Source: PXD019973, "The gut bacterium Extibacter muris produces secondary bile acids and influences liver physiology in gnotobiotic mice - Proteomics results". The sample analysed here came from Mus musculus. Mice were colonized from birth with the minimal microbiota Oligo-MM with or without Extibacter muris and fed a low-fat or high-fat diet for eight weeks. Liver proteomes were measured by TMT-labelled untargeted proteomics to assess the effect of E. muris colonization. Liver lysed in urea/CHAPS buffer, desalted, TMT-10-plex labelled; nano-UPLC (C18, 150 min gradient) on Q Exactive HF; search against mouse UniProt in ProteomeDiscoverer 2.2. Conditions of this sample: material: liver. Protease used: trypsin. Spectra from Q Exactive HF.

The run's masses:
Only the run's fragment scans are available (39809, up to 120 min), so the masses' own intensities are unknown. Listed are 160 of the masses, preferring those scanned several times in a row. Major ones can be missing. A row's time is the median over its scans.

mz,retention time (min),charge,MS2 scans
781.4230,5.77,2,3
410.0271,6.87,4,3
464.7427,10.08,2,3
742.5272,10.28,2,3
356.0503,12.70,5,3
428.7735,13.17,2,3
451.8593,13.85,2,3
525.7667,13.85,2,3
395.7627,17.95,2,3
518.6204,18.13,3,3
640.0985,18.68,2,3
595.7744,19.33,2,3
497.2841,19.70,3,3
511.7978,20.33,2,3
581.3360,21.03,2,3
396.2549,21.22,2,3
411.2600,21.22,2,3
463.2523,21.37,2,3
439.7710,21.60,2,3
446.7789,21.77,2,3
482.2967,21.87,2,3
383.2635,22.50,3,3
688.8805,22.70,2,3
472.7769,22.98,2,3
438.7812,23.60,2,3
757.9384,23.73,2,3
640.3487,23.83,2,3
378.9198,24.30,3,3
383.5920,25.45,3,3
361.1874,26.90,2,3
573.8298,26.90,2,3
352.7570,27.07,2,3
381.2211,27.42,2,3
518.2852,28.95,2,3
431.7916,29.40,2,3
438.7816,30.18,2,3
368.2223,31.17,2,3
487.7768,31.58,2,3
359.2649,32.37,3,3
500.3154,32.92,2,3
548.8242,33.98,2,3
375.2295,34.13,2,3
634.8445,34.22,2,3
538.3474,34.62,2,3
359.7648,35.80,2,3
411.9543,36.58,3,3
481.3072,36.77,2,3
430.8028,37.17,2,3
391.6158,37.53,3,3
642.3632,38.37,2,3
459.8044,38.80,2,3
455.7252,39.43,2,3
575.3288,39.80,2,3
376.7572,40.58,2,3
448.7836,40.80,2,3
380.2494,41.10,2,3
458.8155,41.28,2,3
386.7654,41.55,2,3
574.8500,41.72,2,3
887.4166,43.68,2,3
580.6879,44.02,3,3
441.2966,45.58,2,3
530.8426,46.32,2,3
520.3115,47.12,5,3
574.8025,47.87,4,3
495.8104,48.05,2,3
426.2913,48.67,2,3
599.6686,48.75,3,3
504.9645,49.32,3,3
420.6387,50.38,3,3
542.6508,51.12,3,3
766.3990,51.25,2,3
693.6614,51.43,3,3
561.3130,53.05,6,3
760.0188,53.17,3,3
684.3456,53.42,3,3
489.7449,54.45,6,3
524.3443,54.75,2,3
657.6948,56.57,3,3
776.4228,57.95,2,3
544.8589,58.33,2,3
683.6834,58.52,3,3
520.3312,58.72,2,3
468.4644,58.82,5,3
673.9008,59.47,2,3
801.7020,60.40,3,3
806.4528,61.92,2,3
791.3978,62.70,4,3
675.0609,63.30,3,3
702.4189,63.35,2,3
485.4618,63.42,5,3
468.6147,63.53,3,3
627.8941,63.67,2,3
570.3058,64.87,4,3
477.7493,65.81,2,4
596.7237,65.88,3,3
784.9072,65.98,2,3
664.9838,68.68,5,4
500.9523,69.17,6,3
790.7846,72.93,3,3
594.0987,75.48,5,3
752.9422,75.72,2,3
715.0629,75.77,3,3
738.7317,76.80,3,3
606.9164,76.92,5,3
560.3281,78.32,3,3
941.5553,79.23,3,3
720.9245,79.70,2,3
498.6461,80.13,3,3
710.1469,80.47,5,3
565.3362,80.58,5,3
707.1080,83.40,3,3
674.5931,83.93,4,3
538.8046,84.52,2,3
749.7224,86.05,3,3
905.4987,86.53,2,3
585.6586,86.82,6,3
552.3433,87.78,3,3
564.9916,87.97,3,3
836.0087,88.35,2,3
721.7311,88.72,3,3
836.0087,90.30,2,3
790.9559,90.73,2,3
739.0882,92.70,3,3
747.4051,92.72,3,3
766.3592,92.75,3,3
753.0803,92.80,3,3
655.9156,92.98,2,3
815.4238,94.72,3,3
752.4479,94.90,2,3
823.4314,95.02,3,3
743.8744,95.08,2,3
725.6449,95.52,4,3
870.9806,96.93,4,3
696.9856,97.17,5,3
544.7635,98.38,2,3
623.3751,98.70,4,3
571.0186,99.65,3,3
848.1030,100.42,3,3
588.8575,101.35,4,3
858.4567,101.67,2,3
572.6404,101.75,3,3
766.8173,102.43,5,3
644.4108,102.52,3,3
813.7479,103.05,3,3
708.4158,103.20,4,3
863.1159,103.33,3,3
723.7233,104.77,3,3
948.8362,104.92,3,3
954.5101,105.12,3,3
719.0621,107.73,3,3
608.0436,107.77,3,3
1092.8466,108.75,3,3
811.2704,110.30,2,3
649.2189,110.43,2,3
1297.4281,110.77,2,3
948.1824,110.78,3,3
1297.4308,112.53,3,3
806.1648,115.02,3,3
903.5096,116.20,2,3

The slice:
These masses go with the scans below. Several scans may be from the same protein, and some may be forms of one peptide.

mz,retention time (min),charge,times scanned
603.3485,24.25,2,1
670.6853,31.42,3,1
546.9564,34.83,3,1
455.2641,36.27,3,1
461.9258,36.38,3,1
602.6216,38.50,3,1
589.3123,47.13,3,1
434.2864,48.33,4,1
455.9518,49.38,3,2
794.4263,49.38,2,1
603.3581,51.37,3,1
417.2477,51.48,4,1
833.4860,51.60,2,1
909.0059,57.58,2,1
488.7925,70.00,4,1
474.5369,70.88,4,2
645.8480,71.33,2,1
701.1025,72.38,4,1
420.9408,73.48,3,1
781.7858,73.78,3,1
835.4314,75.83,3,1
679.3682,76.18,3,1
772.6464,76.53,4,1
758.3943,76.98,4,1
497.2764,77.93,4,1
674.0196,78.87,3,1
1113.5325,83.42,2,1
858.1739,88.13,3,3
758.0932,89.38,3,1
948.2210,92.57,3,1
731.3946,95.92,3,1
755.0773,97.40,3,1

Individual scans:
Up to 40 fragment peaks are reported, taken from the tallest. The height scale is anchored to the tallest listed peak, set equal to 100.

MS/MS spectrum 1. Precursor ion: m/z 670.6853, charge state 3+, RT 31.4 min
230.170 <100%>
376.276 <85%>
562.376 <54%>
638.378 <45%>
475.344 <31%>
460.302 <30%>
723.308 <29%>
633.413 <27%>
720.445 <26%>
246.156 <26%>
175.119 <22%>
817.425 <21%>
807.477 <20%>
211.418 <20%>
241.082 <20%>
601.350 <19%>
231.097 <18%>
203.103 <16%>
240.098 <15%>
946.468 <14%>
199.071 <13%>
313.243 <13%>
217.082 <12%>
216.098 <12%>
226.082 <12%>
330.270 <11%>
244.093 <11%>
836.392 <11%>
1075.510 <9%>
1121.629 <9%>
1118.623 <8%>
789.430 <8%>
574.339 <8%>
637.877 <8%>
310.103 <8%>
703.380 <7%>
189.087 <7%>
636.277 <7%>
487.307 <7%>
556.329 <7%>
Peak identities: 376.28 [y1]; 475.34 [y2]; 562.38 [y3]; 633.41 [y4]; 720.45 [y5]; 807.48 [y6]; 244.09 [b2]; 601.35 [b3]; 817.43 [b5]; 946.47 [b6]; 1075.51 [b7]; 226.08 [b2-H2O]; 216.10 [a2]; 789.43 [a5]; 189.09 [int(SE-CO)]; 199.07 [int(SE-H2O)]; 217.08 [int(SE)]; 487.31 [int(EK(tmt))]; 556.33 [int(EK(tmt)S-H2O)]; 574.34 [int(EK(tmt)S)]; 703.38 [int(EK(tmt)SE)]; 230.17 [intact tag]
Ranked matches:
1. NEK(tmt)SEEEQSSASVK(tmt), probability 0.99
Protein: Heterogeneous nuclear ribonucleoproteins C1/C2 (Hnrnpc, Q9Z204)

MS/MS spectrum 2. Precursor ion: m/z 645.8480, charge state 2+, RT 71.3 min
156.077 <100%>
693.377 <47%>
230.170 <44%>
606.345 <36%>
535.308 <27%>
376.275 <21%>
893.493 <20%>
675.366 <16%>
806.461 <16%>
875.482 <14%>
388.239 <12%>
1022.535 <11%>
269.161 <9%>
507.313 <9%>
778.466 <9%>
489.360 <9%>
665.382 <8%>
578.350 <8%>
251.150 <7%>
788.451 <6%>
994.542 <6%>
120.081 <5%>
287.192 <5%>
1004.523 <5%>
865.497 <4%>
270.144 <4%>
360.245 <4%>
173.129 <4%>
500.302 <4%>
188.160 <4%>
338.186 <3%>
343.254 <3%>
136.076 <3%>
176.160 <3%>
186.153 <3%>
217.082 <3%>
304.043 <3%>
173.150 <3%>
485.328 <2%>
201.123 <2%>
Peak identities: 156.08 [y1]; 269.16 [y2]; 287.19 [b1]; 388.24 [b2]; 535.31 [b3]; 606.35 [b4]; 693.38 [b5]; 806.46 [b6]; 893.49 [b7]; 1022.54 [b8]; 251.15 [y2-H2O]; 675.37 [b5-H2O]; 788.45 [b6-H2O]; 875.48 [b7-H2O]; 360.25 [a2]; 507.31 [a3]; 578.35 [a4]; 665.38 [a5]; 778.47 [a6]; 865.50 [a7]; 994.54 [a8]; 173.13 [int(SL-CO)]; 201.12 [int(SL)]; 217.08 [int(SE)]; 120.08 [imm. F]; 230.17 [intact tag]
Ranked matches:
1. (tmt)-GTFASLSELH, probability 0.99
Protein: Hemoglobin subunit beta-1 (Hbb-b1, P02088) (or a close relative)

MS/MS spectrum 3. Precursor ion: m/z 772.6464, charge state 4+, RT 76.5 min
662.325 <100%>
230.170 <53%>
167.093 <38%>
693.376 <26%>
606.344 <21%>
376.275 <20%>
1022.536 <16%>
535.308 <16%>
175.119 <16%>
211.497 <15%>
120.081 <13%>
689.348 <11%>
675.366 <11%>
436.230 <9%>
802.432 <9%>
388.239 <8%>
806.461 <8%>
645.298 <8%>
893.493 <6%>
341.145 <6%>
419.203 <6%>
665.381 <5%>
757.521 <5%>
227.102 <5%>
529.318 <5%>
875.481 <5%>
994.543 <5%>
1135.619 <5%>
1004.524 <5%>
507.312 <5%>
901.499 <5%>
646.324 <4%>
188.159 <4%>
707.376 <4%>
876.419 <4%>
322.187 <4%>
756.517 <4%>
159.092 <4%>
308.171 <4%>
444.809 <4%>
Peak identities: 175.12 [y1]; 322.19 [y2]; 436.23 [y3]; 662.33 [y5]; 876.42 [y7]; 689.35 [y14^3]; 388.24 [b2]; 535.31 [b3]; 606.34 [b4]; 693.38 [b5]; 806.46 [b6]; 893.49 [b7]; 1022.54 [b8]; 1135.62 [b9]; 419.20 [y3-NH3]; 645.30 [y5-NH3]; 675.37 [b5-H2O]; 875.48 [b7-H2O]; 1004.52 [b8-H2O]; 507.31 [a3]; 665.38 [a5]; 994.54 [a8]; 227.10 [int(PE)]; 308.17 [int(LH(cam))]; 341.15 [int(PEN)]; 120.08 [imm. F]; 230.17 [intact tag]
Ranked matches:
1. (tmt)-GTFASLSELHC(cam)DK(tmt)LH(cam)VDPENFR, probability 0.40
2. (tmt)-GTFASLSELH(cam)C(cam)DK(tmt)LHVDPENFR, probability 0.35
Protein: Hemoglobin subunit beta-1 (Hbb-b1, P02088) (or a close relative), if the peptide is right

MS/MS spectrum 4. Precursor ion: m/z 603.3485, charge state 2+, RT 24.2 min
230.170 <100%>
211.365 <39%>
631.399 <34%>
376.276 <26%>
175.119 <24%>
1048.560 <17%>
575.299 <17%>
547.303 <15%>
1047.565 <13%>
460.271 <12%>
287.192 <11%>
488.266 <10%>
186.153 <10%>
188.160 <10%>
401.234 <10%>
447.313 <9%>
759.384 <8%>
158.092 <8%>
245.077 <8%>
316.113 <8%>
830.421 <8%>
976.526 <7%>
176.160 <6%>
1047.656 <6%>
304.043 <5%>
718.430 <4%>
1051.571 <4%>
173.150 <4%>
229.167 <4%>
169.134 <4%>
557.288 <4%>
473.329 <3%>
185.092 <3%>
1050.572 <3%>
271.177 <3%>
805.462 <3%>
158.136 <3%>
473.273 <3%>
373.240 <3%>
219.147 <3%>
Peak identities: 376.28 [y1]; 473.33 [y2]; 631.40 [y4]; 718.43 [y5]; 805.46 [y6]; 287.19 [b1]; 401.23 [b2]; 488.27 [b3]; 575.30 [b4]; 830.42 [b7]; 557.29 [b4-H2O]; 373.24 [a2]; 460.27 [a3]; 547.30 [a4]; 230.17 [intact tag]
Ranked matches:
1. (tmt)-GNSSGTPK(tmt), probability 0.99
Protein: Mitogen-activated protein kinase kinase kinase 11 (Map3k11, Q80XI6)

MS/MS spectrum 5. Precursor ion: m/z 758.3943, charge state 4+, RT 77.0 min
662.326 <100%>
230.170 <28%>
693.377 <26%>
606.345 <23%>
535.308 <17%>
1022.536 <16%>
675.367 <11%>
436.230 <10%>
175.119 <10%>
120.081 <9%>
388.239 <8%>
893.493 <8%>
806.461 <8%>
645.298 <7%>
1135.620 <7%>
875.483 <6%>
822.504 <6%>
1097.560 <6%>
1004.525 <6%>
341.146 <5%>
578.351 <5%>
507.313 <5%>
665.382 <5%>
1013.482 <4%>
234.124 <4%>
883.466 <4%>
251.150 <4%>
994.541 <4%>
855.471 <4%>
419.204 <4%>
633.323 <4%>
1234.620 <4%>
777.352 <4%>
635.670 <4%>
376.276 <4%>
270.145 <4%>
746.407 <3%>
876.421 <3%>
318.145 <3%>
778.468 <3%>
Against scan 2, the neutral mass is about 1739.87 Da heavier. Recurring here: that scan's b2, b3, b4, b5, b6, b7 and b8.
Peak identities: 175.12 [y1]; 436.23 [y3]; 662.33 [y5]; 777.35 [y6]; 876.42 [y7]; 1013.48 [y8]; 388.24 [b2]; 535.31 [b3]; 606.35 [b4]; 693.38 [b5]; 806.46 [b6]; 893.49 [b7]; 1022.54 [b8]; 1135.62 [b9]; 635.67 [b13^3]; 419.20 [y3-NH3]; 645.30 [y5-NH3]; 675.37 [b5-H2O]; 875.48 [b7-H2O]; 1004.53 [b8-H2O]; 507.31 [a3]; 578.35 [a4]; 665.38 [a5]; 778.47 [a6]; 994.54 [a8]; 251.15 [int(LH)]; 341.15 [int(PEN)]; 633.32 [int(C(cam)DK(tmt))]; 746.41 [int(C(cam)DK(tmt)L)]; 120.08 [imm. F]; 230.17 [intact tag]
Ranked matches:
1. (tmt)-GTFASLSELHC(cam)DK(tmt)LHVDPENFR, probability 0.99
Protein: Hemoglobin subunit beta-1 (Hbb-b1, P02088) (or a close relative)

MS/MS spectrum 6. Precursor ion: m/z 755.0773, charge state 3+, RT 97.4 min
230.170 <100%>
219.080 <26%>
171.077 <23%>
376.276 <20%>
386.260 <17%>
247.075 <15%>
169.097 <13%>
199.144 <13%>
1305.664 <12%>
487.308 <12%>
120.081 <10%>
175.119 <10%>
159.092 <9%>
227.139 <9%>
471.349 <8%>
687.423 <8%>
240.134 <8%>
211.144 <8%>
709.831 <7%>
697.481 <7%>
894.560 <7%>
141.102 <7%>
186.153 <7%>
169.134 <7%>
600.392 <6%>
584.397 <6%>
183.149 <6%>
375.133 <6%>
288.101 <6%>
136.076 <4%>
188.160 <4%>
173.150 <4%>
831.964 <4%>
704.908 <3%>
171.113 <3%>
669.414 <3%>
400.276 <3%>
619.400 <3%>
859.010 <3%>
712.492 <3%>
Peak identities: 175.12 [y1]; 1305.66 [y12]; 831.96 [y13^2]; 247.08 [b2]; 375.13 [b4]; 219.08 [a2]; 230.17 [intact tag]
Ranked matches:
1. DMAGLLK(tmt)PAAC(cam)TMLVSSLR, probability 0.80
Protein: Pyruvate carboxylase, mitochondrial (Pc, Q05920), if the peptide is right

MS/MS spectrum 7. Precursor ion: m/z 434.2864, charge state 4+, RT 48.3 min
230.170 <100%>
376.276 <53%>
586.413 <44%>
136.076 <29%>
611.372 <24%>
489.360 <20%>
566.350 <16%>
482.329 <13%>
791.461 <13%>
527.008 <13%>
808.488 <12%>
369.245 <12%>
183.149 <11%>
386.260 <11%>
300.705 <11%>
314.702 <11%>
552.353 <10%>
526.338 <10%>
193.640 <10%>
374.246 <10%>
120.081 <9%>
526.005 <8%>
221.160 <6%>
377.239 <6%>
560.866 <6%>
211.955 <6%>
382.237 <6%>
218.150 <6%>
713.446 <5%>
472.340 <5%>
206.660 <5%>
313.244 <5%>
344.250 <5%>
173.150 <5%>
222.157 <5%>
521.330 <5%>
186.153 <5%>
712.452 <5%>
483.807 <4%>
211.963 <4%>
Peak identities: 376.28 [y1]; 489.36 [y2]; 586.41 [y3]; 472.34 [y4^2]; 193.64 [b1^2]; 314.70 [b3^2]; 791.46 [b4]; 482.33 [b2-NH3]; 611.37 [b3-NH3]; 566.35 [b5-NH3^2]; 521.33 [int(YK(tmt))]; 136.08 [imm. Y]; 230.17 [intact tag]
Ranked matches:
1. (tmt)-RLEYK(tmt)PIK(tmt), probability 0.99
Protein: Pyruvate carboxylase, mitochondrial (Pc, Q05920)

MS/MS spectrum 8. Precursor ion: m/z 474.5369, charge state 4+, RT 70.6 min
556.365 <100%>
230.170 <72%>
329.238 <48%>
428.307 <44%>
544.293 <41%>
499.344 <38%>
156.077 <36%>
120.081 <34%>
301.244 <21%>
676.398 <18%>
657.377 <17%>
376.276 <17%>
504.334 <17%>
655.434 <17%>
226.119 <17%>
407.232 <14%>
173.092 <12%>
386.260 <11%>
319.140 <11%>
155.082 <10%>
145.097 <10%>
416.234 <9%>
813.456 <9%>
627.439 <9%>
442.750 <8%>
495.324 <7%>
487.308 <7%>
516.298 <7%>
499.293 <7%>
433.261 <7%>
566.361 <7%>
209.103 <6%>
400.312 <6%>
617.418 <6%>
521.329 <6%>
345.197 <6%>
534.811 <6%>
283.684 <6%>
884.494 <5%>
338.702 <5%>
Peak identities: 156.08 [y1]; 319.14 [y2]; 676.40 [y3]; 338.70 [y3^2]; 813.46 [y4]; 407.23 [y4^2]; 884.49 [y5]; 442.75 [y5^2]; 499.29 [y6^2]; 534.81 [y7^2]; 329.24 [b1]; 428.31 [b2]; 499.34 [b3]; 556.37 [b4]; 655.43 [b5]; 301.24 [a1]; 400.31 [a2]; 627.44 [a5]; 145.10 [int(AT-CO)]; 155.08 [int(AT-H2O)]; 173.09 [int(AT)]; 209.10 [int(AH)]; 495.32 [int(HK(tmt))]; 521.33 [int(K(tmt)Y)]; 566.36 [int(AHK(tmt))]; 230.17 [intact tag]
Ranked matches:
1. (tmt)-VVAGVATALAHK(tmt)YH, probability 0.99
Protein: Hemoglobin subunit beta-1 (Hbb-b1, P02088) (or a close relative)

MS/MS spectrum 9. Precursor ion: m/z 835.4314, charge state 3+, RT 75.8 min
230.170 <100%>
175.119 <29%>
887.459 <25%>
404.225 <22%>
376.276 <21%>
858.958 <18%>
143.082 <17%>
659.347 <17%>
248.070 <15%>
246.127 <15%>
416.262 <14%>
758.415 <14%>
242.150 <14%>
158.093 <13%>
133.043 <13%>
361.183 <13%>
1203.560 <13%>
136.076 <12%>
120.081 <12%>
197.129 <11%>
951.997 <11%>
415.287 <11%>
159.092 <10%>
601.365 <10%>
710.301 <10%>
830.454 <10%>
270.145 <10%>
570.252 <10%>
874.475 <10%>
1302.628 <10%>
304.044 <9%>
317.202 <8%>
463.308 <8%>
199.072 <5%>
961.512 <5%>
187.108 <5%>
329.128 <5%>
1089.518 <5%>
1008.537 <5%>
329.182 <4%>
Peak identities: 175.12 [y1]; 416.26 [y4]; 659.35 [y7]; 758.42 [y8]; 887.46 [y9]; 1089.52 [y11]; 1203.56 [y12]; 1302.63 [y13]; 830.45 [y14^2]; 858.96 [y15^2]; 1008.54 [y17^2]; 143.08 [b2]; 242.15 [b3]; 329.18 [b4]; 158.09 [y1-NH3]; 187.11 [int(VS)]; 248.07 [int(SC(cam))]; 415.29 [int(GK(tmt))]; 601.37 [int(WGK(tmt))]; 133.04 [imm. C(cam)]; 159.09 [imm. W]; 230.17 [intact tag]
Ranked matches:
1. AAVSC(cam)LWGK(tmt)VNSDEVGGEALGR, probability 0.99
Protein: Hemoglobin subunit beta-1 (Hbb-b1, P02088) (or a close relative)

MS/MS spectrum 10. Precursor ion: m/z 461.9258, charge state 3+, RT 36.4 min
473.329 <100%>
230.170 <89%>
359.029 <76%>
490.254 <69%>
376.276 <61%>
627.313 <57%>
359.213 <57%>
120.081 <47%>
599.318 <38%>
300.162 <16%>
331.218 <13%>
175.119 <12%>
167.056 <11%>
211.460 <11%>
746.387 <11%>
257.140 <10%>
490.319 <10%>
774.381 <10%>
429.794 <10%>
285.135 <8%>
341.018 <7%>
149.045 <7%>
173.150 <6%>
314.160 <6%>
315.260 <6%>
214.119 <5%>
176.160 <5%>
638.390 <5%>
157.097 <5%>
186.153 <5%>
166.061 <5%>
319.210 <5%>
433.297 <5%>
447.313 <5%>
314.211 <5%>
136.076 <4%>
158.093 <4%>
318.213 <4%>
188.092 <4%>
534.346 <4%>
Peak identities: 376.28 [y1]; 473.33 [y2]; 359.21 [b1]; 490.25 [b2]; 627.31 [b3]; 314.16 [b3^2]; 774.38 [b4]; 331.22 [a1]; 599.32 [a3]; 746.39 [a4]; 257.14 [int(HF-CO)]; 285.14 [int(HF)]; 120.08 [imm. F]; 230.17 [intact tag]
Ranked matches:
1. (tmt)-EMHFHPK(tmt), probability 0.99
Protein: Pyruvate carboxylase, mitochondrial (Pc, Q05920)

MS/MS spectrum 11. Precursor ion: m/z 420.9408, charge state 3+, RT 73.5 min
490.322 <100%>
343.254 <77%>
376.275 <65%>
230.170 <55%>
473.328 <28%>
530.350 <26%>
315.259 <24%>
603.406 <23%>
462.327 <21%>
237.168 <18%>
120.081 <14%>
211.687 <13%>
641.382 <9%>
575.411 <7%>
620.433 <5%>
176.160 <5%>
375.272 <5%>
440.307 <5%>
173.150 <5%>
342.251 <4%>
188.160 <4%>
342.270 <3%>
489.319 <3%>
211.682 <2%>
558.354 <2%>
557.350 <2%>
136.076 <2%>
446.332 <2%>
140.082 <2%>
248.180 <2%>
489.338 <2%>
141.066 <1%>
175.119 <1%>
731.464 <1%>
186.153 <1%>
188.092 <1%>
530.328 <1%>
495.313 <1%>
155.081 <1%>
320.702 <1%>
Peak identities: 376.28 [y1]; 473.33 [y2]; 237.17 [y2^2]; 530.35 [y3]; 343.25 [b1]; 490.32 [b2]; 603.41 [b3]; 731.46 [b4]; 641.38 [y4-NH3]; 315.26 [a1]; 462.33 [a2]; 575.41 [a3]; 155.08 [int(GP)]; 120.08 [imm. F]; 230.17 [intact tag]
Ranked matches:
1. (tmt)-LFLQGPK(tmt), probability 0.99
Protein: Pyruvate carboxylase, mitochondrial (Pc, Q05920)

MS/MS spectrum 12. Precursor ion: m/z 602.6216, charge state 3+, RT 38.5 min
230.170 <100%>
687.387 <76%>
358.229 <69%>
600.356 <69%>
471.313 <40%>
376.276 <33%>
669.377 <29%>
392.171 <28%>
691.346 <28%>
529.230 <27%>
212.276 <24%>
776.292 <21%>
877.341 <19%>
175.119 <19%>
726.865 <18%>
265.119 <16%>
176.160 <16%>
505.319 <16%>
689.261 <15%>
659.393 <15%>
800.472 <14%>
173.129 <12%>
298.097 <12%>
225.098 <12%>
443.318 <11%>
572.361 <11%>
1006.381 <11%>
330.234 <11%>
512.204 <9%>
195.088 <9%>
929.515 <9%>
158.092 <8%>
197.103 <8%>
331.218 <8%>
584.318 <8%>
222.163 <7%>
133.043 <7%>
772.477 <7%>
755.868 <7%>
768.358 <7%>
Peak identities: 175.12 [y1]; 392.17 [y3]; 529.23 [y4]; 265.12 [y4^2]; 689.26 [y5]; 776.29 [y6]; 877.34 [y7]; 1006.38 [y8]; 358.23 [b1]; 471.31 [b2]; 600.36 [b3]; 687.39 [b4]; 800.47 [b5]; 929.52 [b6]; 158.09 [y1-NH3]; 512.20 [y4-NH3]; 669.38 [b4-H2O]; 330.23 [a1]; 443.32 [a2]; 572.36 [a3]; 659.39 [a4]; 772.48 [a5]; 195.09 [int(HG)]; 298.10 [int(C(cam)H)]; 133.04 [imm. C(cam)]; 230.17 [intact tag]
Ranked matches:
1. (tmt)-QIESIETSC(cam)HGC(cam)R, probability 0.99
Protein: E3 ubiquitin-protein ligase RNF114 (Rnf114, Q9ET26)

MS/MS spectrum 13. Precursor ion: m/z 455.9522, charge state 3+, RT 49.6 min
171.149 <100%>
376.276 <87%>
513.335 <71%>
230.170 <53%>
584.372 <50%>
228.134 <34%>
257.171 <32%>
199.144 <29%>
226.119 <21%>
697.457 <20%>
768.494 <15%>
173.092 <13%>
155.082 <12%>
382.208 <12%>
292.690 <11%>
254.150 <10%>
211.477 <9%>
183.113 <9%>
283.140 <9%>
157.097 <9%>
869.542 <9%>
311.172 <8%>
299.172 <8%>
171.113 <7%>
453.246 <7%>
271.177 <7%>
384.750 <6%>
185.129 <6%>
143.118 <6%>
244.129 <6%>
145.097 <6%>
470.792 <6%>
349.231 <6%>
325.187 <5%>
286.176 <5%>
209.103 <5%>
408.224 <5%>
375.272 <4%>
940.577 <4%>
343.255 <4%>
Peak identities: 376.28 [y1]; 513.34 [y2]; 257.17 [y2^2]; 584.37 [y3]; 292.69 [y3^2]; 697.46 [y4]; 349.23 [y4^2]; 768.49 [y5]; 384.75 [y5^2]; 869.54 [y6]; 940.58 [y7]; 470.79 [y7^2]; 199.14 [b2]; 171.15 [a2]; 143.12 [int(VA-CO)]; 145.10 [int(AT-CO)]; 155.08 [int(AT-H2O)]; 157.10 [int(GV)]; 171.11 [int(VA)]; 173.09 [int(AT)]; 185.13 [int(AL)]; 209.10 [int(AH)]; 226.12 [int(ATA-H2O)]; 228.13 [int(VAG)]; 244.13 [int(ATA)]; 286.18 [int(TAL)]; 299.17 [int(AGVA)]; 230.17 [intact tag]
Ranked matches:
1. VVAGVATALAHK(tmt), probability 0.99
Protein: Hemoglobin subunit beta-1 (Hbb-b1, P02088) (or a close relative)

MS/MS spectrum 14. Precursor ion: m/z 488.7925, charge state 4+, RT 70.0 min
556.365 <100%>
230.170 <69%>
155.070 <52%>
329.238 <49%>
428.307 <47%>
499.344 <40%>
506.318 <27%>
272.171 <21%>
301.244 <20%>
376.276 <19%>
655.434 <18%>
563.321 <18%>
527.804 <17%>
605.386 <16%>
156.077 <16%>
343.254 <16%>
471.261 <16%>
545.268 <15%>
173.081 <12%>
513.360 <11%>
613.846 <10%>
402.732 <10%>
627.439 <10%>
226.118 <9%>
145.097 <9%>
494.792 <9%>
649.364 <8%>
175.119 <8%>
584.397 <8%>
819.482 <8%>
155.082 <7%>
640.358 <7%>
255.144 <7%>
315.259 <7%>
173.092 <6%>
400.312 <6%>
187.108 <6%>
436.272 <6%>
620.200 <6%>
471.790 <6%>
Compared with scan 8, the neutral mass is about 57.02 Da heavier. Recurring here: scan 8's b1, b2, b3, b4, b5 and y1. Shifted by that mass, divided by the ion's charge: scan 8's y5^2 to 471.26, y6^2 to 527.80, y7^2 to 563.32.
Peak identities: 156.08 [y1]; 471.26 [y5^2]; 527.80 [y6^2]; 563.32 [y7^2]; 613.85 [y8^2]; 649.36 [y9^2]; 329.24 [b1]; 428.31 [b2]; 499.34 [b3]; 556.37 [b4]; 655.43 [b5]; 640.36 [y9-H2O^2]; 301.24 [a1]; 400.31 [a2]; 627.44 [a5]; 145.10 [int(AT-CO)]; 155.08 [int(AT-H2O)]; 173.09 [int(AT)]; 230.17 [intact tag]
Ranked matches:
1. (tmt)-VVAGVATALAH(cam)K(tmt)YH, probability 0.70
Protein: Hemoglobin subunit beta-1 (Hbb-b1, P02088) (or a close relative), if the peptide is right

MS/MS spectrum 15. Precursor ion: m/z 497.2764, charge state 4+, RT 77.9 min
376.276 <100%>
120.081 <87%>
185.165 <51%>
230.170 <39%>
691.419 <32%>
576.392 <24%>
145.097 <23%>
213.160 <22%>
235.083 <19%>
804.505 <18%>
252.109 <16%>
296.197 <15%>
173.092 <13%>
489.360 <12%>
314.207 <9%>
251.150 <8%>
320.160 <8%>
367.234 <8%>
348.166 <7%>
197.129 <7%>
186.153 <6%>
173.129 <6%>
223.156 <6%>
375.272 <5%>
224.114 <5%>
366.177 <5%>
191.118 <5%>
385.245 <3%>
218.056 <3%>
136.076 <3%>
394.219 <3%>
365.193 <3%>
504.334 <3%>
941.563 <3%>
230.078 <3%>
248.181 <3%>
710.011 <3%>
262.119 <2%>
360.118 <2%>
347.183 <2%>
Peak identities: 376.28 [y1]; 489.36 [y2]; 576.39 [y3]; 691.42 [y4]; 804.51 [y5]; 941.56 [y6]; 213.16 [b2]; 314.21 [b3]; 385.25 [b4]; 296.20 [b3-H2O]; 367.23 [b4-H2O]; 185.17 [a2]; 145.10 [int(TA-CO)]; 173.09 [int(TA)]; 223.16 [int(HL-CO)]; 224.11 [int(NH-CO)]; 230.08 [int(ND)]; 251.15 [int(HL)]; 252.11 [int(NH)]; 262.12 [int(FN)]; 320.16 [int(TAF)]; 365.19 [int(LNH)]; 366.18 [int(HLD)]; 120.08 [imm. F]; 230.17 [intact tag]
Ranked matches:
1. VITAFNDGLNHLDSLK(tmt), probability 0.99
Protein: Hemoglobin subunit beta-1 (Hbb-b1, P02088) (or a close relative)

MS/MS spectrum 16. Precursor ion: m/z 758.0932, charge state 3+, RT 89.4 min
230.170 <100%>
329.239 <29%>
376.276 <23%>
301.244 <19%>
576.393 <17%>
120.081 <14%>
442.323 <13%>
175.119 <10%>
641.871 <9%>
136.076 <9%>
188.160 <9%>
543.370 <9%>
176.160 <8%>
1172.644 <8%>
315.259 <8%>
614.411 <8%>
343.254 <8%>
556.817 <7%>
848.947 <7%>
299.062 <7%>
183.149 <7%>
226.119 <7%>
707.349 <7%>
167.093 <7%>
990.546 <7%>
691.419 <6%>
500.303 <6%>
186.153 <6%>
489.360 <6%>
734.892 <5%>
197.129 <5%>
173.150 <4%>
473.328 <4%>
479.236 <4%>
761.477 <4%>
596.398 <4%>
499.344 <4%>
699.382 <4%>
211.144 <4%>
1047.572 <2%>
Compared with scan 15, this peptide measures about 286.18 Da heavier. Recurring here: scan 15's y1, y2, y3 and y4.
Peak identities: 376.28 [y1]; 489.36 [y2]; 576.39 [y3]; 691.42 [y4]; 556.82 [y7^2]; 641.87 [y9^2]; 699.38 [y10^2]; 329.24 [b1]; 442.32 [b2]; 543.37 [b3]; 614.41 [b4]; 761.48 [b5]; 990.55 [b7]; 1047.57 [b8]; 734.89 [b11^2]; 848.95 [b13^2]; 596.40 [b4-H2O]; 301.24 [a1]; 479.24 [int(GLNH(cam))]; 120.08 [imm. F]; 230.17 [intact tag]
Ranked matches:
1. (tmt)-VITAFNDGLNH(cam)LDSLK(tmt), probability 0.70
Protein: Hemoglobin subunit beta-1 (Hbb-b1, P02088) (or a close relative), if the peptide is right

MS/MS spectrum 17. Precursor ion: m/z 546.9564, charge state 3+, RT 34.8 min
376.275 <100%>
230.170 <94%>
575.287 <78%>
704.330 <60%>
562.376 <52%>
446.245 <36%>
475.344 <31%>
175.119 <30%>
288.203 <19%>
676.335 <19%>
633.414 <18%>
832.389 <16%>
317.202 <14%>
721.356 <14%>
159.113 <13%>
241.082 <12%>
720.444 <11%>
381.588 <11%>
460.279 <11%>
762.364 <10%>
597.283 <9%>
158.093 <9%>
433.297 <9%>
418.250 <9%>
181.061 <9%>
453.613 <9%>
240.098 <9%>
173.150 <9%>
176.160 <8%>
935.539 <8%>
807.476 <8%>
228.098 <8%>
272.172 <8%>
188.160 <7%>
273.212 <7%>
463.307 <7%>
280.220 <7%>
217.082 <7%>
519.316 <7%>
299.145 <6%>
Compared with scan 1, the neutral mass is about 371.19 Da lighter. The peaks in common include scan 1's y1, y2, y3, y4, y5 and y6. Shifted by that mass: scan 1's b5 to 446.25 (b2 here), b6 to 575.29 (b3 here), b7 to 704.33 (b4 here).
Peak identities: 376.28 [y1]; 475.34 [y2]; 562.38 [y3]; 633.41 [y4]; 720.44 [y5]; 807.48 [y6]; 935.54 [y7]; 317.20 [b1]; 446.25 [b2]; 575.29 [b3]; 704.33 [b4]; 832.39 [b5]; 418.25 [a2]; 676.34 [a4]; 230.17 [intact tag]
Ranked matches:
1. (tmt)-SEEEQSSASVK(tmt), probability 0.99
Protein: Heterogeneous nuclear ribonucleoproteins C1/C2 (Hnrnpc, Q9Z204)

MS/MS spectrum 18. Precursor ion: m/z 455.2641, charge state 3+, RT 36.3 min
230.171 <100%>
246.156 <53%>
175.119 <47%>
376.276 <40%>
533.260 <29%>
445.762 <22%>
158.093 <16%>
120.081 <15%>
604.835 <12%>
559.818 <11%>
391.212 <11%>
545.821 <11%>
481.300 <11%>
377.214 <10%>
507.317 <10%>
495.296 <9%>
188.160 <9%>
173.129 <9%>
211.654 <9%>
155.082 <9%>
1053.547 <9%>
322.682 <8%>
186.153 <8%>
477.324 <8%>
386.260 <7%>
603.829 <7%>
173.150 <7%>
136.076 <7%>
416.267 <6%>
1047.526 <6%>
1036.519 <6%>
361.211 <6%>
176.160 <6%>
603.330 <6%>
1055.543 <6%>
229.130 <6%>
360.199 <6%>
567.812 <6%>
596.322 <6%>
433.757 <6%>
Peak identities: 175.12 [y1]; 246.16 [y2]; 416.27 [y5^2]; 361.21 [b1]; 533.26 [b3]; 445.76 [b4^2]; 495.30 [b5^2]; 559.82 [b6^2]; 158.09 [y1-NH3]; 229.13 [y2-NH3]; 230.17 [intact tag]
Ranked matches:
1. (tmt)-MGDK(tmt)VEAR, probability 0.99
Protein: Pyruvate carboxylase, mitochondrial (Pc, Q05920)

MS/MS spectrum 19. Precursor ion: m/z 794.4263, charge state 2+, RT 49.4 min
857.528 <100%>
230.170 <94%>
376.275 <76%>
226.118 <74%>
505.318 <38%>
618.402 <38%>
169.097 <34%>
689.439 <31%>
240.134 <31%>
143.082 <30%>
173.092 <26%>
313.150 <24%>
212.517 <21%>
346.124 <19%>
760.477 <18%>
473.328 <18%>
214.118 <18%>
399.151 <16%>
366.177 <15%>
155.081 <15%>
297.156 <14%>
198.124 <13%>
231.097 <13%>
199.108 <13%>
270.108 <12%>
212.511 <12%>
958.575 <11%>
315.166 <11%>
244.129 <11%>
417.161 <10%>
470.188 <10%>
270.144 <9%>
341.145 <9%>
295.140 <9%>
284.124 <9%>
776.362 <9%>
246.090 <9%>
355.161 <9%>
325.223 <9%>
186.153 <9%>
Peak identities: 376.28 [y1]; 505.32 [y2]; 618.40 [y3]; 689.44 [y4]; 760.48 [y5]; 857.53 [y6]; 958.58 [y7]; 143.08 [b2]; 214.12 [b3]; 315.17 [b4]; 297.16 [b4-H2O]; 155.08 [int(AT-H2O)]; 169.10 [int(PA)]; 173.09 [int(AT)]; 199.11 [int(TP)]; 226.12 [int(AAT-H2O)]; 231.10 [int(TE)]; 240.13 [int(PAA)]; 244.13 [int(AAT)]; 270.14 [int(ATP)]; 346.12 [int(TED)]; 417.16 [int(ATED)]; 230.17 [intact tag]
Ranked matches:
1. AAATEDATPAALEK(tmt), probability 0.99
Protein: Hepatic sodium/bile acid cotransporter (Slc10a1, O08705)

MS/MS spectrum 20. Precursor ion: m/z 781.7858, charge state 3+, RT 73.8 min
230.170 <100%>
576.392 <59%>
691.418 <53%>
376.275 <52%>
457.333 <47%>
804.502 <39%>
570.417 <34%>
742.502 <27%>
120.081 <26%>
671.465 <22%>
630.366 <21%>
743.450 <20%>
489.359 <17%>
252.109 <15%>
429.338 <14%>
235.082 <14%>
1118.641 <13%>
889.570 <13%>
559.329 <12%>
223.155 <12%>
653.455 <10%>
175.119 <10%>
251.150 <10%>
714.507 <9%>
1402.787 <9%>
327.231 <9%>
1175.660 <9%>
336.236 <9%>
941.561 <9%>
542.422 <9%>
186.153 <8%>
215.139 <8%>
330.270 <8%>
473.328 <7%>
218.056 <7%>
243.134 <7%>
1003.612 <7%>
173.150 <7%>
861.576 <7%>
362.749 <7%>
Relative to scan 15, this peptide measures about 357.26 Da heavier. The peaks in common include that scan's y1, y2, y3, y4, y5 and y6. Shifted by that mass: that scan's b2 to 570.42 (b3 here), b3 to 671.47 (b4 here), b4 to 742.50 (b5 here).
Peak identities: 376.28 [y1]; 489.36 [y2]; 576.39 [y3]; 691.42 [y4]; 804.50 [y5]; 941.56 [y6]; 457.33 [b2]; 570.42 [b3]; 671.47 [b4]; 336.24 [b4^2]; 742.50 [b5]; 889.57 [b6]; 1003.61 [b7]; 1118.64 [b8]; 1175.66 [b9]; 1402.79 [b11]; 653.46 [b4-H2O]; 327.23 [b4-H2O^2]; 362.75 [b5-H2O^2]; 330.27 [a1]; 429.34 [a2]; 542.42 [a3]; 714.51 [a5]; 861.58 [a6]; 215.14 [int(IT)]; 223.16 [int(HL-CO)]; 251.15 [int(HL)]; 252.11 [int(NH)]; 120.08 [imm. F]; 230.17 [intact tag]
Ranked matches:
1. K(tmt)VITAFNDGLNHLDSLK(tmt), probability 0.95
Protein: Hemoglobin subunit beta-1 (Hbb-b1, P02088) (or a close relative)

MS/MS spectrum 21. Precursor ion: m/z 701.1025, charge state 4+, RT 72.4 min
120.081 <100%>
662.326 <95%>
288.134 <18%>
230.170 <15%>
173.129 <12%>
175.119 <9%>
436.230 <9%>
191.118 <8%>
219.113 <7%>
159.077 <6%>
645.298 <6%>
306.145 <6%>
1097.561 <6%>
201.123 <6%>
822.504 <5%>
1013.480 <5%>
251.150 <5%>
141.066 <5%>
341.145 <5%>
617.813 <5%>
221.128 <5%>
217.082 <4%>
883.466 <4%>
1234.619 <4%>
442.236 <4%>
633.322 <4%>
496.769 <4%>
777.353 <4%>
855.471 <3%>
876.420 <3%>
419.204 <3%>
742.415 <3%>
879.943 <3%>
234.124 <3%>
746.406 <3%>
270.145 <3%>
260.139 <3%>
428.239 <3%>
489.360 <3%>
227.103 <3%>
Compared with scan 5, this peptide measures about 229.17 Da lighter. Shared peaks include scan 5's y1, y3, y5, y6, y7 and y8. Moved by the same mass: scan 5's b2 to 159.08, b3 to 306.15.
Peak identities: 175.12 [y1]; 436.23 [y3]; 662.33 [y5]; 777.35 [y6]; 876.42 [y7]; 1013.48 [y8]; 742.42 [y10^2]; 879.94 [y12^2]; 159.08 [b2]; 306.15 [b3]; 419.20 [y3-NH3]; 645.30 [y5-NH3]; 141.07 [b2-H2O]; 288.13 [b3-H2O]; 173.13 [int(SL-CO)]; 191.12 [int(FA-CO)]; 201.12 [int(SL)]; 217.08 [int(SE)]; 219.11 [int(FA)]; 227.10 [int(PE)]; 251.15 [int(LH)]; 341.15 [int(PEN)]; 633.32 [int(C(cam)DK(tmt))]; 746.41 [int(C(cam)DK(tmt)L)]; 120.08 [imm. F]; 230.17 [intact tag]
Ranked matches:
1. GTFASLSELHC(cam)DK(tmt)LHVDPENFR, probability 0.90
Protein: Hemoglobin subunit beta-1 (Hbb-b1, P02088) (or a close relative)

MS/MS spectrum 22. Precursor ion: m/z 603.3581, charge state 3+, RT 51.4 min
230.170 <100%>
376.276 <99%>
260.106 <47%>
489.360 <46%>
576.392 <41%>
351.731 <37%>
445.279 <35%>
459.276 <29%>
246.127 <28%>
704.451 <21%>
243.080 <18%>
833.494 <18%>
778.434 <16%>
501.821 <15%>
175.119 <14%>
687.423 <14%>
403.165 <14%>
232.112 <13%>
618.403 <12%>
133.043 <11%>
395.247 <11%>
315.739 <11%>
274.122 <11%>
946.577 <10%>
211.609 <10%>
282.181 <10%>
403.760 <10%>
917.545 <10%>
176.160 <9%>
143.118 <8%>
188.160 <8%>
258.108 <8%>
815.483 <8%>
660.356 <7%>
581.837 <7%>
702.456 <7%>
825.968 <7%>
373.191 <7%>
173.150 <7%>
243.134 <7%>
Peak identities: 376.28 [y1]; 489.36 [y2]; 618.40 [y3]; 778.43 [y4]; 702.46 [b2]; 351.73 [b2^2]; 395.25 [b3^2]; 917.55 [b4]; 459.28 [b4^2]; 660.36 [b7^2]; 403.17 [int(IC(cam)E)]; 133.04 [imm. C(cam)]; 230.17 [intact tag]
Ranked matches:
1. (tmt)-K(tmt)DSQIC(cam)ELK(tmt), probability 0.99
Protein: Mesencephalic astrocyte-derived neurotrophic factor (Manf, Q9CXI5)

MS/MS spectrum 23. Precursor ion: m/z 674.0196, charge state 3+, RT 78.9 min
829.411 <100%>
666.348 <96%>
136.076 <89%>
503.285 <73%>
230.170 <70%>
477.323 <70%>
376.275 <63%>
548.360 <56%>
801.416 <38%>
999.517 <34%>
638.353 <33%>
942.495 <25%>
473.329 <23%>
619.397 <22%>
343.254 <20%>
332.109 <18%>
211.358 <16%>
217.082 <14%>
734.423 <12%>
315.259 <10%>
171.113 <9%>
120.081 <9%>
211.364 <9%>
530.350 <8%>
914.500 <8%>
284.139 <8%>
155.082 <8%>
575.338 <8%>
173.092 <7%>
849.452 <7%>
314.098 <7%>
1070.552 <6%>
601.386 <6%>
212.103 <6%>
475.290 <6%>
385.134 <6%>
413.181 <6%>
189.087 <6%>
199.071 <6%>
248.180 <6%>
Peak identities: 376.28 [y1]; 477.32 [y2]; 548.36 [y3]; 619.40 [y4]; 734.42 [y5]; 849.45 [y6]; 343.25 [b1]; 503.29 [b2]; 666.35 [b3]; 829.41 [b4]; 942.50 [b5]; 999.52 [b6]; 1070.55 [b7]; 530.35 [y3-H2O]; 601.39 [y4-H2O]; 315.26 [a1]; 475.29 [a2]; 638.35 [a3]; 801.42 [a4]; 914.50 [a5]; 155.08 [int(AT-H2O)]; 171.11 [int(IG)]; 173.09 [int(AT)]; 189.09 [int(TD-CO)]; 199.07 [int(TD-H2O)]; 217.08 [int(TD)]; 314.10 [int(TDD-H2O)]; 332.11 [int(TDD)]; 136.08 [imm. Y]; 230.17 [intact tag]
Ranked matches:
1. (tmt)-LC(cam)YYIGATDDAATK(tmt), probability 0.99
Protein: Mesencephalic astrocyte-derived neurotrophic factor (Manf, Q9CXI5)

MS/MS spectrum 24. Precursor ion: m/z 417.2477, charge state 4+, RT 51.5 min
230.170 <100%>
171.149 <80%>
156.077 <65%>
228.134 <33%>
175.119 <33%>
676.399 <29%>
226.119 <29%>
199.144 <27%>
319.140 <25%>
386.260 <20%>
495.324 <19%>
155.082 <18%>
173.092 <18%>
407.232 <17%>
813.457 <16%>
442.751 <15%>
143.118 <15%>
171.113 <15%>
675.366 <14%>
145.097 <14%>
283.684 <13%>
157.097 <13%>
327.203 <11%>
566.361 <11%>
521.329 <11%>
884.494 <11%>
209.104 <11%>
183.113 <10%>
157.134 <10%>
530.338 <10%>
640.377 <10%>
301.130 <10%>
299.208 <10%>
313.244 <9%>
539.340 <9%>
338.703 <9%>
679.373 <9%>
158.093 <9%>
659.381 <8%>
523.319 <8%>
Compared with scan 8, the neutral mass is about 229.16 Da lighter. Shared peaks include scan 8's y1, y2, y3, y3^2, y4, y4^2, y5 and y5^2. Shifted by that mass: that scan's b2 to 199.14, b4 to 327.20.
Peak identities: 156.08 [y1]; 319.14 [y2]; 676.40 [y3]; 338.70 [y3^2]; 813.46 [y4]; 407.23 [y4^2]; 884.49 [y5]; 442.75 [y5^2]; 199.14 [b2]; 327.20 [b4]; 301.13 [y2-H2O]; 171.15 [a2]; 299.21 [a4]; 228.13 [int(VAG)]; 566.36 [int(AHK(tmt))]; 230.17 [intact tag]
Ranked matches:
1. VVAGVATALAHK(tmt)YH, probability 0.99
Protein: Hemoglobin subunit beta-1 (Hbb-b1, P02088) (or a close relative)

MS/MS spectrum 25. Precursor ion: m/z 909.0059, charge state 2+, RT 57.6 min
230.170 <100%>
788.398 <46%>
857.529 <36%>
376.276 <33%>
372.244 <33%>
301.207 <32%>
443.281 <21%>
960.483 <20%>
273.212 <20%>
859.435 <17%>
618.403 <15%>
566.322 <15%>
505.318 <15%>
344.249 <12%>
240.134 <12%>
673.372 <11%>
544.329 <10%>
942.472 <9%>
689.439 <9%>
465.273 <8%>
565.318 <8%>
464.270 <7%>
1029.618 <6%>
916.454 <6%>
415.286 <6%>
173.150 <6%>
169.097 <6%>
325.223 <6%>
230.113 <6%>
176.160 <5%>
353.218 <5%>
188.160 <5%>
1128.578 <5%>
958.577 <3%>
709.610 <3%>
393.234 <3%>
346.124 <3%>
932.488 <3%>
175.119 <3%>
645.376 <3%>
Compared with scan 19, the neutral mass is about 229.16 Da heavier. Shared peaks include that scan's y1, y2, y3, y4, y6 and y7. Moved by the same mass: that scan's b2 to 372.24, b3 to 443.28, b4 to 544.33.
Peak identities: 376.28 [y1]; 505.32 [y2]; 618.40 [y3]; 689.44 [y4]; 857.53 [y6]; 958.58 [y7]; 1029.62 [y8]; 301.21 [b1]; 372.24 [b2]; 443.28 [b3]; 544.33 [b4]; 673.37 [b5]; 788.40 [b6]; 859.44 [b7]; 960.48 [b8]; 1128.58 [b10]; 942.47 [b8-H2O]; 273.21 [a1]; 344.25 [a2]; 415.29 [a3]; 645.38 [a5]; 932.49 [a8]; 169.10 [int(PA)]; 240.13 [int(PAA)]; 346.12 [int(TED)]; 353.22 [int(PAAL)]; 230.17 [intact tag]
Ranked matches:
1. (tmt)-AAATEDATPAALEK(tmt), probability 0.99
Protein: Hepatic sodium/bile acid cotransporter (Slc10a1, O08705)

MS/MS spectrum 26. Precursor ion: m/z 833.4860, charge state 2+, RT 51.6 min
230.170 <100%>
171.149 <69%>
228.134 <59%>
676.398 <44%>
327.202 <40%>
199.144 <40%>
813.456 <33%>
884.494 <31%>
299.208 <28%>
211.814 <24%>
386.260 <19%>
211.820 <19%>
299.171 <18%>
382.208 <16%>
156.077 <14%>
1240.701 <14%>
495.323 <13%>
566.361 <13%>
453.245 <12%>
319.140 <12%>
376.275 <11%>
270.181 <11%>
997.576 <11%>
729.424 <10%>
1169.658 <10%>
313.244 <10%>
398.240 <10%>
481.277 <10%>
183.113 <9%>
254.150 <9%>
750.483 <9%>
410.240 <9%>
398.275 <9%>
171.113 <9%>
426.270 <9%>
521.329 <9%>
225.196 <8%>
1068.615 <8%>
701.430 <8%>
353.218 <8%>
Same neutral mass as scan 24, in a different charge state and at about the same time. The peaks in common include scan 24's b2, b4, y1, y2, y3, y4 and y5.
Peak identities: 156.08 [y1]; 319.14 [y2]; 676.40 [y3]; 813.46 [y4]; 884.49 [y5]; 997.58 [y6]; 1068.62 [y7]; 1169.66 [y8]; 1240.70 [y9]; 199.14 [b2]; 270.18 [b3]; 327.20 [b4]; 426.27 [b5]; 171.15 [a2]; 299.21 [a4]; 398.28 [a5]; 171.11 [int(VA)]; 228.13 [int(VAG)]; 299.17 [int(AGVA)]; 495.32 [int(HK(tmt))]; 521.33 [int(K(tmt)Y)]; 566.36 [int(AHK(tmt))]; 729.42 [int(AHK(tmt)Y)]; 230.17 [intact tag]
Ranked matches:
1. VVAGVATALAHK(tmt)YH, probability 0.99
Protein: Hemoglobin subunit beta-1 (Hbb-b1, P02088) (or a close relative)

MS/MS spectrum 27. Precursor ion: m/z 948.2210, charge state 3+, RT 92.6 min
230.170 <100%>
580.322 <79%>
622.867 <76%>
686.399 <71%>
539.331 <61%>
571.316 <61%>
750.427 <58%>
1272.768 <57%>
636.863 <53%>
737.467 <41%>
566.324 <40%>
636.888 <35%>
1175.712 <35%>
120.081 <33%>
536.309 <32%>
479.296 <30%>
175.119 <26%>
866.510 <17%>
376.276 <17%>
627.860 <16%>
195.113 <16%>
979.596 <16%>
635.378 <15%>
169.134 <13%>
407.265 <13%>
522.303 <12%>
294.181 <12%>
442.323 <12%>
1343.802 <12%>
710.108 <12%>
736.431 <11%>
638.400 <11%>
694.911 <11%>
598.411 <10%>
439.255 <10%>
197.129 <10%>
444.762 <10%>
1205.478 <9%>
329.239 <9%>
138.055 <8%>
Peak identities: 175.12 [y1]; 539.33 [y5]; 638.40 [y6]; 737.47 [y7]; 866.51 [y8]; 979.60 [y9]; 1175.71 [y11]; 1272.77 [y12]; 636.89 [y12^2]; 1343.80 [y13]; 736.43 [y14^2]; 444.76 [b4^2]; 580.32 [b7^2]; 636.86 [b8^2]; 686.40 [b9^2]; 750.43 [b10^2]; 522.30 [y5-NH3]; 571.32 [b7-H2O^2]; 627.86 [b8-H2O^2]; 169.13 [int(PV-CO)]; 195.11 [int(PP)]; 197.13 [int(PV)]; 294.18 [int(PPV)]; 407.27 [int(PPVL)]; 439.26 [int(PVLE)]; 536.31 [int(PPVLE)]; 635.38 [int(PPVLEV)]; 230.17 [intact tag]
Ranked matches:
1. (tmt)-DK(tmt)EGPSSIVQAPPVLEVVPPLGR, probability 0.99
Protein: Cdc42 effector protein 4 (Cdc42ep4, Q9JM96)

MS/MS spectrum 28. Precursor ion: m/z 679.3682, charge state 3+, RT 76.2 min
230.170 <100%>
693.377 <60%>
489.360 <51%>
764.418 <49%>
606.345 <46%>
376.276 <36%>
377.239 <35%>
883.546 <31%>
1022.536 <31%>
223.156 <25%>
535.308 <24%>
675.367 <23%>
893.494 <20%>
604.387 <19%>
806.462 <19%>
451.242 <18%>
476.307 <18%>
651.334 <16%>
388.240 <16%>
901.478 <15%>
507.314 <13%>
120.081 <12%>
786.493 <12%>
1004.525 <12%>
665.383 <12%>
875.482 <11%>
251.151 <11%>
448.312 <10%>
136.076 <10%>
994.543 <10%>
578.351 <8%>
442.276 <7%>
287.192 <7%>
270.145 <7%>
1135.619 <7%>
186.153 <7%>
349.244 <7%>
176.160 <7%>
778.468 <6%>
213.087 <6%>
Compared with scan 2, the neutral mass is about 745.40 Da heavier. Recurring here: that scan's b1, b2, b3, b4, b5, b6, b7 and b8. Shifted by that mass: scan 2's y1 to 901.48 (y5 here).
Peak identities: 489.36 [y2]; 604.39 [y3]; 764.42 [y4]; 901.48 [y5]; 451.24 [y5^2]; 287.19 [b1]; 388.24 [b2]; 535.31 [b3]; 606.35 [b4]; 693.38 [b5]; 806.46 [b6]; 893.49 [b7]; 1022.54 [b8]; 1135.62 [b9]; 675.37 [b5-H2O]; 875.48 [b7-H2O]; 1004.53 [b8-H2O]; 507.31 [a3]; 578.35 [a4]; 665.38 [a5]; 778.47 [a6]; 994.54 [a8]; 223.16 [int(LH-CO)]; 251.15 [int(LH)]; 120.08 [imm. F]; 230.17 [intact tag]
Ranked matches:
1. (tmt)-GTFASLSELHC(cam)DK(tmt)L, probability 0.99
Protein: Hemoglobin subunit beta-1 (Hbb-b1, P02088) (or a close relative)

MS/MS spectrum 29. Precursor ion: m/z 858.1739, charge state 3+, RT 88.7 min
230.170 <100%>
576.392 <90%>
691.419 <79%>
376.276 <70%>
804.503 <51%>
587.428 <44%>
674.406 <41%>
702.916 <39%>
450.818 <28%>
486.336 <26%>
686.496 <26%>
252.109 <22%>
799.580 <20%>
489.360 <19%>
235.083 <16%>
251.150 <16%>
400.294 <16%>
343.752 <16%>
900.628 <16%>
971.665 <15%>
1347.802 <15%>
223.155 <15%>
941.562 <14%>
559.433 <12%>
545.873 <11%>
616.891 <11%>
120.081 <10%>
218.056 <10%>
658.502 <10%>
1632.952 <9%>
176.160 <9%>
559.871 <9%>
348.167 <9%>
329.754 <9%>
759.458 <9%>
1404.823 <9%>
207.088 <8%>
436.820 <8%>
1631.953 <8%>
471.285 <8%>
Compared with scan 20, this peptide measures about 229.16 Da heavier. Recurring here: scan 20's y1, y2, y3, y4, y5 and y6. Moved by the same mass, divided by the ion's charge: that scan's b2 to 686.50, b3 to 799.58, b4 to 900.63, b4^2 to 450.82, b5 to 971.67.
Peak identities: 376.28 [y1]; 489.36 [y2]; 576.39 [y3]; 691.42 [y4]; 804.50 [y5]; 941.56 [y6]; 471.29 [y6^2]; 587.43 [b1]; 686.50 [b2]; 343.75 [b2^2]; 799.58 [b3]; 400.29 [b3^2]; 900.63 [b4]; 450.82 [b4^2]; 971.67 [b5]; 486.34 [b5^2]; 559.87 [b6^2]; 616.89 [b7^2]; 1347.80 [b8]; 674.41 [b8^2]; 1404.82 [b9]; 702.92 [b9^2]; 759.46 [b10^2]; 1631.95 [b11]; 559.43 [a1]; 658.50 [a2]; 223.16 [int(HL-CO)]; 251.15 [int(HL)]; 252.11 [int(NH)]; 120.08 [imm. F]; 230.17 [intact tag]; 1632.95 [b11 isotope]
Ranked matches:
1. (tmt)-K(tmt)VITAFNDGLNHLDSLK(tmt), probability 0.99
Protein: Hemoglobin subunit beta-1 (Hbb-b1, P02088) (or a close relative)

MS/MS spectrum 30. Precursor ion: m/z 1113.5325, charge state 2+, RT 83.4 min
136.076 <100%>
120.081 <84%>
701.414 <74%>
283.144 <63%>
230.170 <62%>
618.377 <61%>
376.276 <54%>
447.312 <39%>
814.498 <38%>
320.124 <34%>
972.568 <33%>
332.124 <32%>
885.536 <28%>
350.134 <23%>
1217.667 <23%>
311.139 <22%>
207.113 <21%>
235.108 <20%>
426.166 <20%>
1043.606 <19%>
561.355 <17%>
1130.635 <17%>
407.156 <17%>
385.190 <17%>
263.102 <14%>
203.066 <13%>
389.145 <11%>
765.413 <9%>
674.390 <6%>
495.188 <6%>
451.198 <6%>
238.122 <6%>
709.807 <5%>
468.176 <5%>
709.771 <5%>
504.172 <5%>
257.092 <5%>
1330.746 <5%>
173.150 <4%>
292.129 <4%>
Peak identities: 376.28 [y1]; 447.31 [y2]; 561.36 [y3]; 618.38 [y4]; 765.41 [y5]; 311.14 [b2]; 426.17 [b3]; 701.41 [y5-CH4SO]; 814.50 [y6-CH4SO]; 885.54 [y7-CH4SO]; 972.57 [y8-CH4SO]; 1043.61 [y9-CH4SO]; 1130.64 [y10-CH4SO]; 1217.67 [y11-CH4SO]; 1330.75 [y12-CH4SO]; 495.19 [b4-H2O]; 283.14 [a2]; 203.07 [int(DS)]; 207.11 [int(SF-CO)]; 235.11 [int(SF)]; 263.10 [int(FD)]; 292.13 [int(SFG)]; 320.12 [int(FGD)]; 332.12 [int(FDS-H2O)]; 350.13 [int(FDS)]; 407.16 [int(DSFG)]; 120.08 [imm. F]; 136.08 [imm. Y]; 230.17 [intact tag]
Ranked matches:
1. YFDSFGDLSSASAIM(ox)GNAK(tmt), probability 0.90
Protein: Hemoglobin subunit beta-1 (Hbb-b1, P02088) (or a close relative)

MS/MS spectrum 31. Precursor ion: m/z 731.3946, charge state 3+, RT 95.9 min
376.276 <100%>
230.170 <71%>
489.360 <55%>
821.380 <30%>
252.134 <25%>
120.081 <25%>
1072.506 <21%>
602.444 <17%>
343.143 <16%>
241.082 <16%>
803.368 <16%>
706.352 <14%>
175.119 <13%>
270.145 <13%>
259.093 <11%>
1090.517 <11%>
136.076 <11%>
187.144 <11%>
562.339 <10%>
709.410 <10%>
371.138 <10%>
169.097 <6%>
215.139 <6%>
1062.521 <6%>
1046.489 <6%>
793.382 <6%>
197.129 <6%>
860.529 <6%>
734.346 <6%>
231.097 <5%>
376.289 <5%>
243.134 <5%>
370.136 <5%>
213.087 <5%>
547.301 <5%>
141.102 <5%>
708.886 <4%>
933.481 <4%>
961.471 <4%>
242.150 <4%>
Peak identities: 376.28 [y1]; 489.36 [y2]; 602.44 [y3]; 860.53 [y5]; 734.35 [b6]; 821.38 [b7]; 1090.52 [b10]; 370.14 [b3-NH3]; 803.37 [b7-H2O]; 1072.51 [b10-H2O]; 706.35 [a6]; 793.38 [a7]; 1062.52 [a10]; 141.10 [int(PA-CO)]; 169.10 [int(PA)]; 187.14 [int(TI-CO)]; 197.13 [int(TI-H2O)]; 215.14 [int(TI)]; 231.10 [int(EE-CO)]; 241.08 [int(EE-H2O)]; 243.13 [int(IE)]; 252.13 [int(PAT-H2O)]; 259.09 [int(EE)]; 270.15 [int(PAT)]; 120.08 [imm. F]; 230.17 [intact tag]
Ranked matches:
1. DRDVTFSPATIEEELIK(tmt), probability 0.90
Protein: Mesencephalic astrocyte-derived neurotrophic factor (Manf, Q9CXI5)

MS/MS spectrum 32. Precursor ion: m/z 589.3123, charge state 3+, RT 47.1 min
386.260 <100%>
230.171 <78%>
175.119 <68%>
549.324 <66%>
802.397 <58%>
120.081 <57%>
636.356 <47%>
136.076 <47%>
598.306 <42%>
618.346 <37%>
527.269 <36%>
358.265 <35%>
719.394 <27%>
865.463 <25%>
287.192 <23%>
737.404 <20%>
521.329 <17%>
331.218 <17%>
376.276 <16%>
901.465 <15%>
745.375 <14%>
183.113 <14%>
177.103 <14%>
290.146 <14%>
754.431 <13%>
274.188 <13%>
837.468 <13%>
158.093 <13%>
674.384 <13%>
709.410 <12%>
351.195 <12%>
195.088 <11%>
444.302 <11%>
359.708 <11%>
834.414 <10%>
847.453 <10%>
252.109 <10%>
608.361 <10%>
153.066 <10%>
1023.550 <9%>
Peak identities: 175.12 [y1]; 527.27 [y5]; 598.31 [y6]; 745.38 [y7]; 802.40 [y8]; 901.47 [y9]; 287.19 [b1]; 386.26 [b2]; 549.32 [b3]; 636.36 [b4]; 737.40 [b5]; 865.46 [b6]; 158.09 [y1-NH3]; 618.35 [b4-H2O]; 719.39 [b5-H2O]; 847.45 [b6-H2O]; 358.27 [a2]; 521.33 [a3]; 608.36 [a4]; 709.41 [a5]; 837.47 [a6]; 195.09 [int(GH)]; 252.11 [int(GGH)]; 120.08 [imm. F]; 136.08 [imm. Y]; 230.17 [intact tag]
Ranked matches:
1. (tmt)-GVYSTQVGFAGGHTR, probability 0.99
Protein: Mitochondrial peptide methionine sulfoxide reductase (Msra, Q9D6Y7)

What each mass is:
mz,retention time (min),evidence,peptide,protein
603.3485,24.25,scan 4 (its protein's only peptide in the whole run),(tmt)-GNSSGTPK(tmt),Map3k11 (rests on one peptide)
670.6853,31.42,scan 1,NEK(tmt)SEEEQSSASVK(tmt),Hnrnpc
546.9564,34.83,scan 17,(tmt)-SEEEQSSASVK(tmt),Hnrnpc
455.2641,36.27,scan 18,(tmt)-MGDK(tmt)VEAR,Pc
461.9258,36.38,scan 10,(tmt)-EMHFHPK(tmt),Pc
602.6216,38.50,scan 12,(tmt)-QIESIETSC(cam)HGC(cam)R,Rnf114
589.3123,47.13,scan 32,(tmt)-GVYSTQVGFAGGHTR,Msra
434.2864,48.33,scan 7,(tmt)-RLEYK(tmt)PIK(tmt),Pc
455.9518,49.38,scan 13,VVAGVATALAHK(tmt),Hbb-b1 (or a close relative)
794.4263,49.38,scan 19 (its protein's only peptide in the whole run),AAATEDATPAALEK(tmt),Slc10a1 (rests on one peptide)
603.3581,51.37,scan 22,(tmt)-K(tmt)DSQIC(cam)ELK(tmt),Manf
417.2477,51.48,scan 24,VVAGVATALAHK(tmt)YH,Hbb-b1 (or a close relative)
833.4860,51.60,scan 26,VVAGVATALAHK(tmt)YH,Hbb-b1 (or a close relative)
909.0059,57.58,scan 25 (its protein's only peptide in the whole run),(tmt)-AAATEDATPAALEK(tmt),Slc10a1 (rests on one peptide)
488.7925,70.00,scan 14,(tmt)-VVAGVATALAH(cam)K(tmt)YH (uncertain),"Hbb-b1 (or a close relative), if the peptide is right"
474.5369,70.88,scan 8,(tmt)-VVAGVATALAHK(tmt)YH,Hbb-b1 (or a close relative)
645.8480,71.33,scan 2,(tmt)-GTFASLSELH,Hbb-b1 (or a close relative)
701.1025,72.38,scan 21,GTFASLSELHC(cam)DK(tmt)LHVDPENFR,Hbb-b1 (or a close relative)
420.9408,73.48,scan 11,(tmt)-LFLQGPK(tmt),Pc
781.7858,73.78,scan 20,K(tmt)VITAFNDGLNHLDSLK(tmt),Hbb-b1 (or a close relative)
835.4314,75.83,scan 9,AAVSC(cam)LWGK(tmt)VNSDEVGGEALGR,Hbb-b1 (or a close relative)
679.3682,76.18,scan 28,(tmt)-GTFASLSELHC(cam)DK(tmt)L,Hbb-b1 (or a close relative)
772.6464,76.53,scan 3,(tmt)-GTFASLSELHC(cam)DK(tmt)LH(cam)VDPENFR (only a guess),"Hbb-b1 (or a close relative), if the peptide is right"
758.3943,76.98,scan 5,(tmt)-GTFASLSELHC(cam)DK(tmt)LHVDPENFR,Hbb-b1 (or a close relative)
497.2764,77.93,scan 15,VITAFNDGLNHLDSLK(tmt),Hbb-b1 (or a close relative)
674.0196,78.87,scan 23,(tmt)-LC(cam)YYIGATDDAATK(tmt),Manf
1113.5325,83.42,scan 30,YFDSFGDLSSASAIM(ox)GNAK(tmt),Hbb-b1 (or a close relative)
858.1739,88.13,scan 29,(tmt)-K(tmt)VITAFNDGLNHLDSLK(tmt),Hbb-b1 (or a close relative)
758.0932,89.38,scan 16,(tmt)-VITAFNDGLNH(cam)LDSLK(tmt) (uncertain),"Hbb-b1 (or a close relative), if the peptide is right"
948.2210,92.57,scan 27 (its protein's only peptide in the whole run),(tmt)-DK(tmt)EGPSSIVQAPPVLEVVPPLGR,Cdc42ep4 (rests on one peptide)
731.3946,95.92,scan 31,DRDVTFSPATIEEELIK(tmt),Manf
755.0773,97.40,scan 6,DMAGLLK(tmt)PAAC(cam)TMLVSSLR (uncertain),"Pc, if the peptide is right"

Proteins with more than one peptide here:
- Scans 1 and 17: 2 peptides of Heterogeneous nuclear ribonucleoproteins C1/C2 (Hnrnpc, Q9Z204). These scans cover residues 238-251 of its 313 residues.
- Scans 2, 5, 8, 9, 13, 15, 20, 21, 24, 26, 28, 29 and 30: 9 peptides of Hemoglobin subunit beta-1 (Hbb-b1, P02088). These scans cover residues 10-31, 42-60, 67-105 and 134-147 of its 147 residues. 5 of the peptides could also come from a close relative. Scans 3, 14 and 16 may belong here too.
- Scans 7, 10, 11 and 18: 4 peptides of Pyruvate carboxylase, mitochondrial (Pc, Q05920). These scans cover residues 31-38, 149-156, 1037-1043 and 1097-1103 of its 1178 residues. Scan 6 may belong here too.
- Scans 22, 23 and 31: 3 peptides of Mesencephalic astrocyte-derived neurotrophic factor (Manf, Q9CXI5). These scans cover residues 43-59, 71-84 and 109-117 of its 179 residues.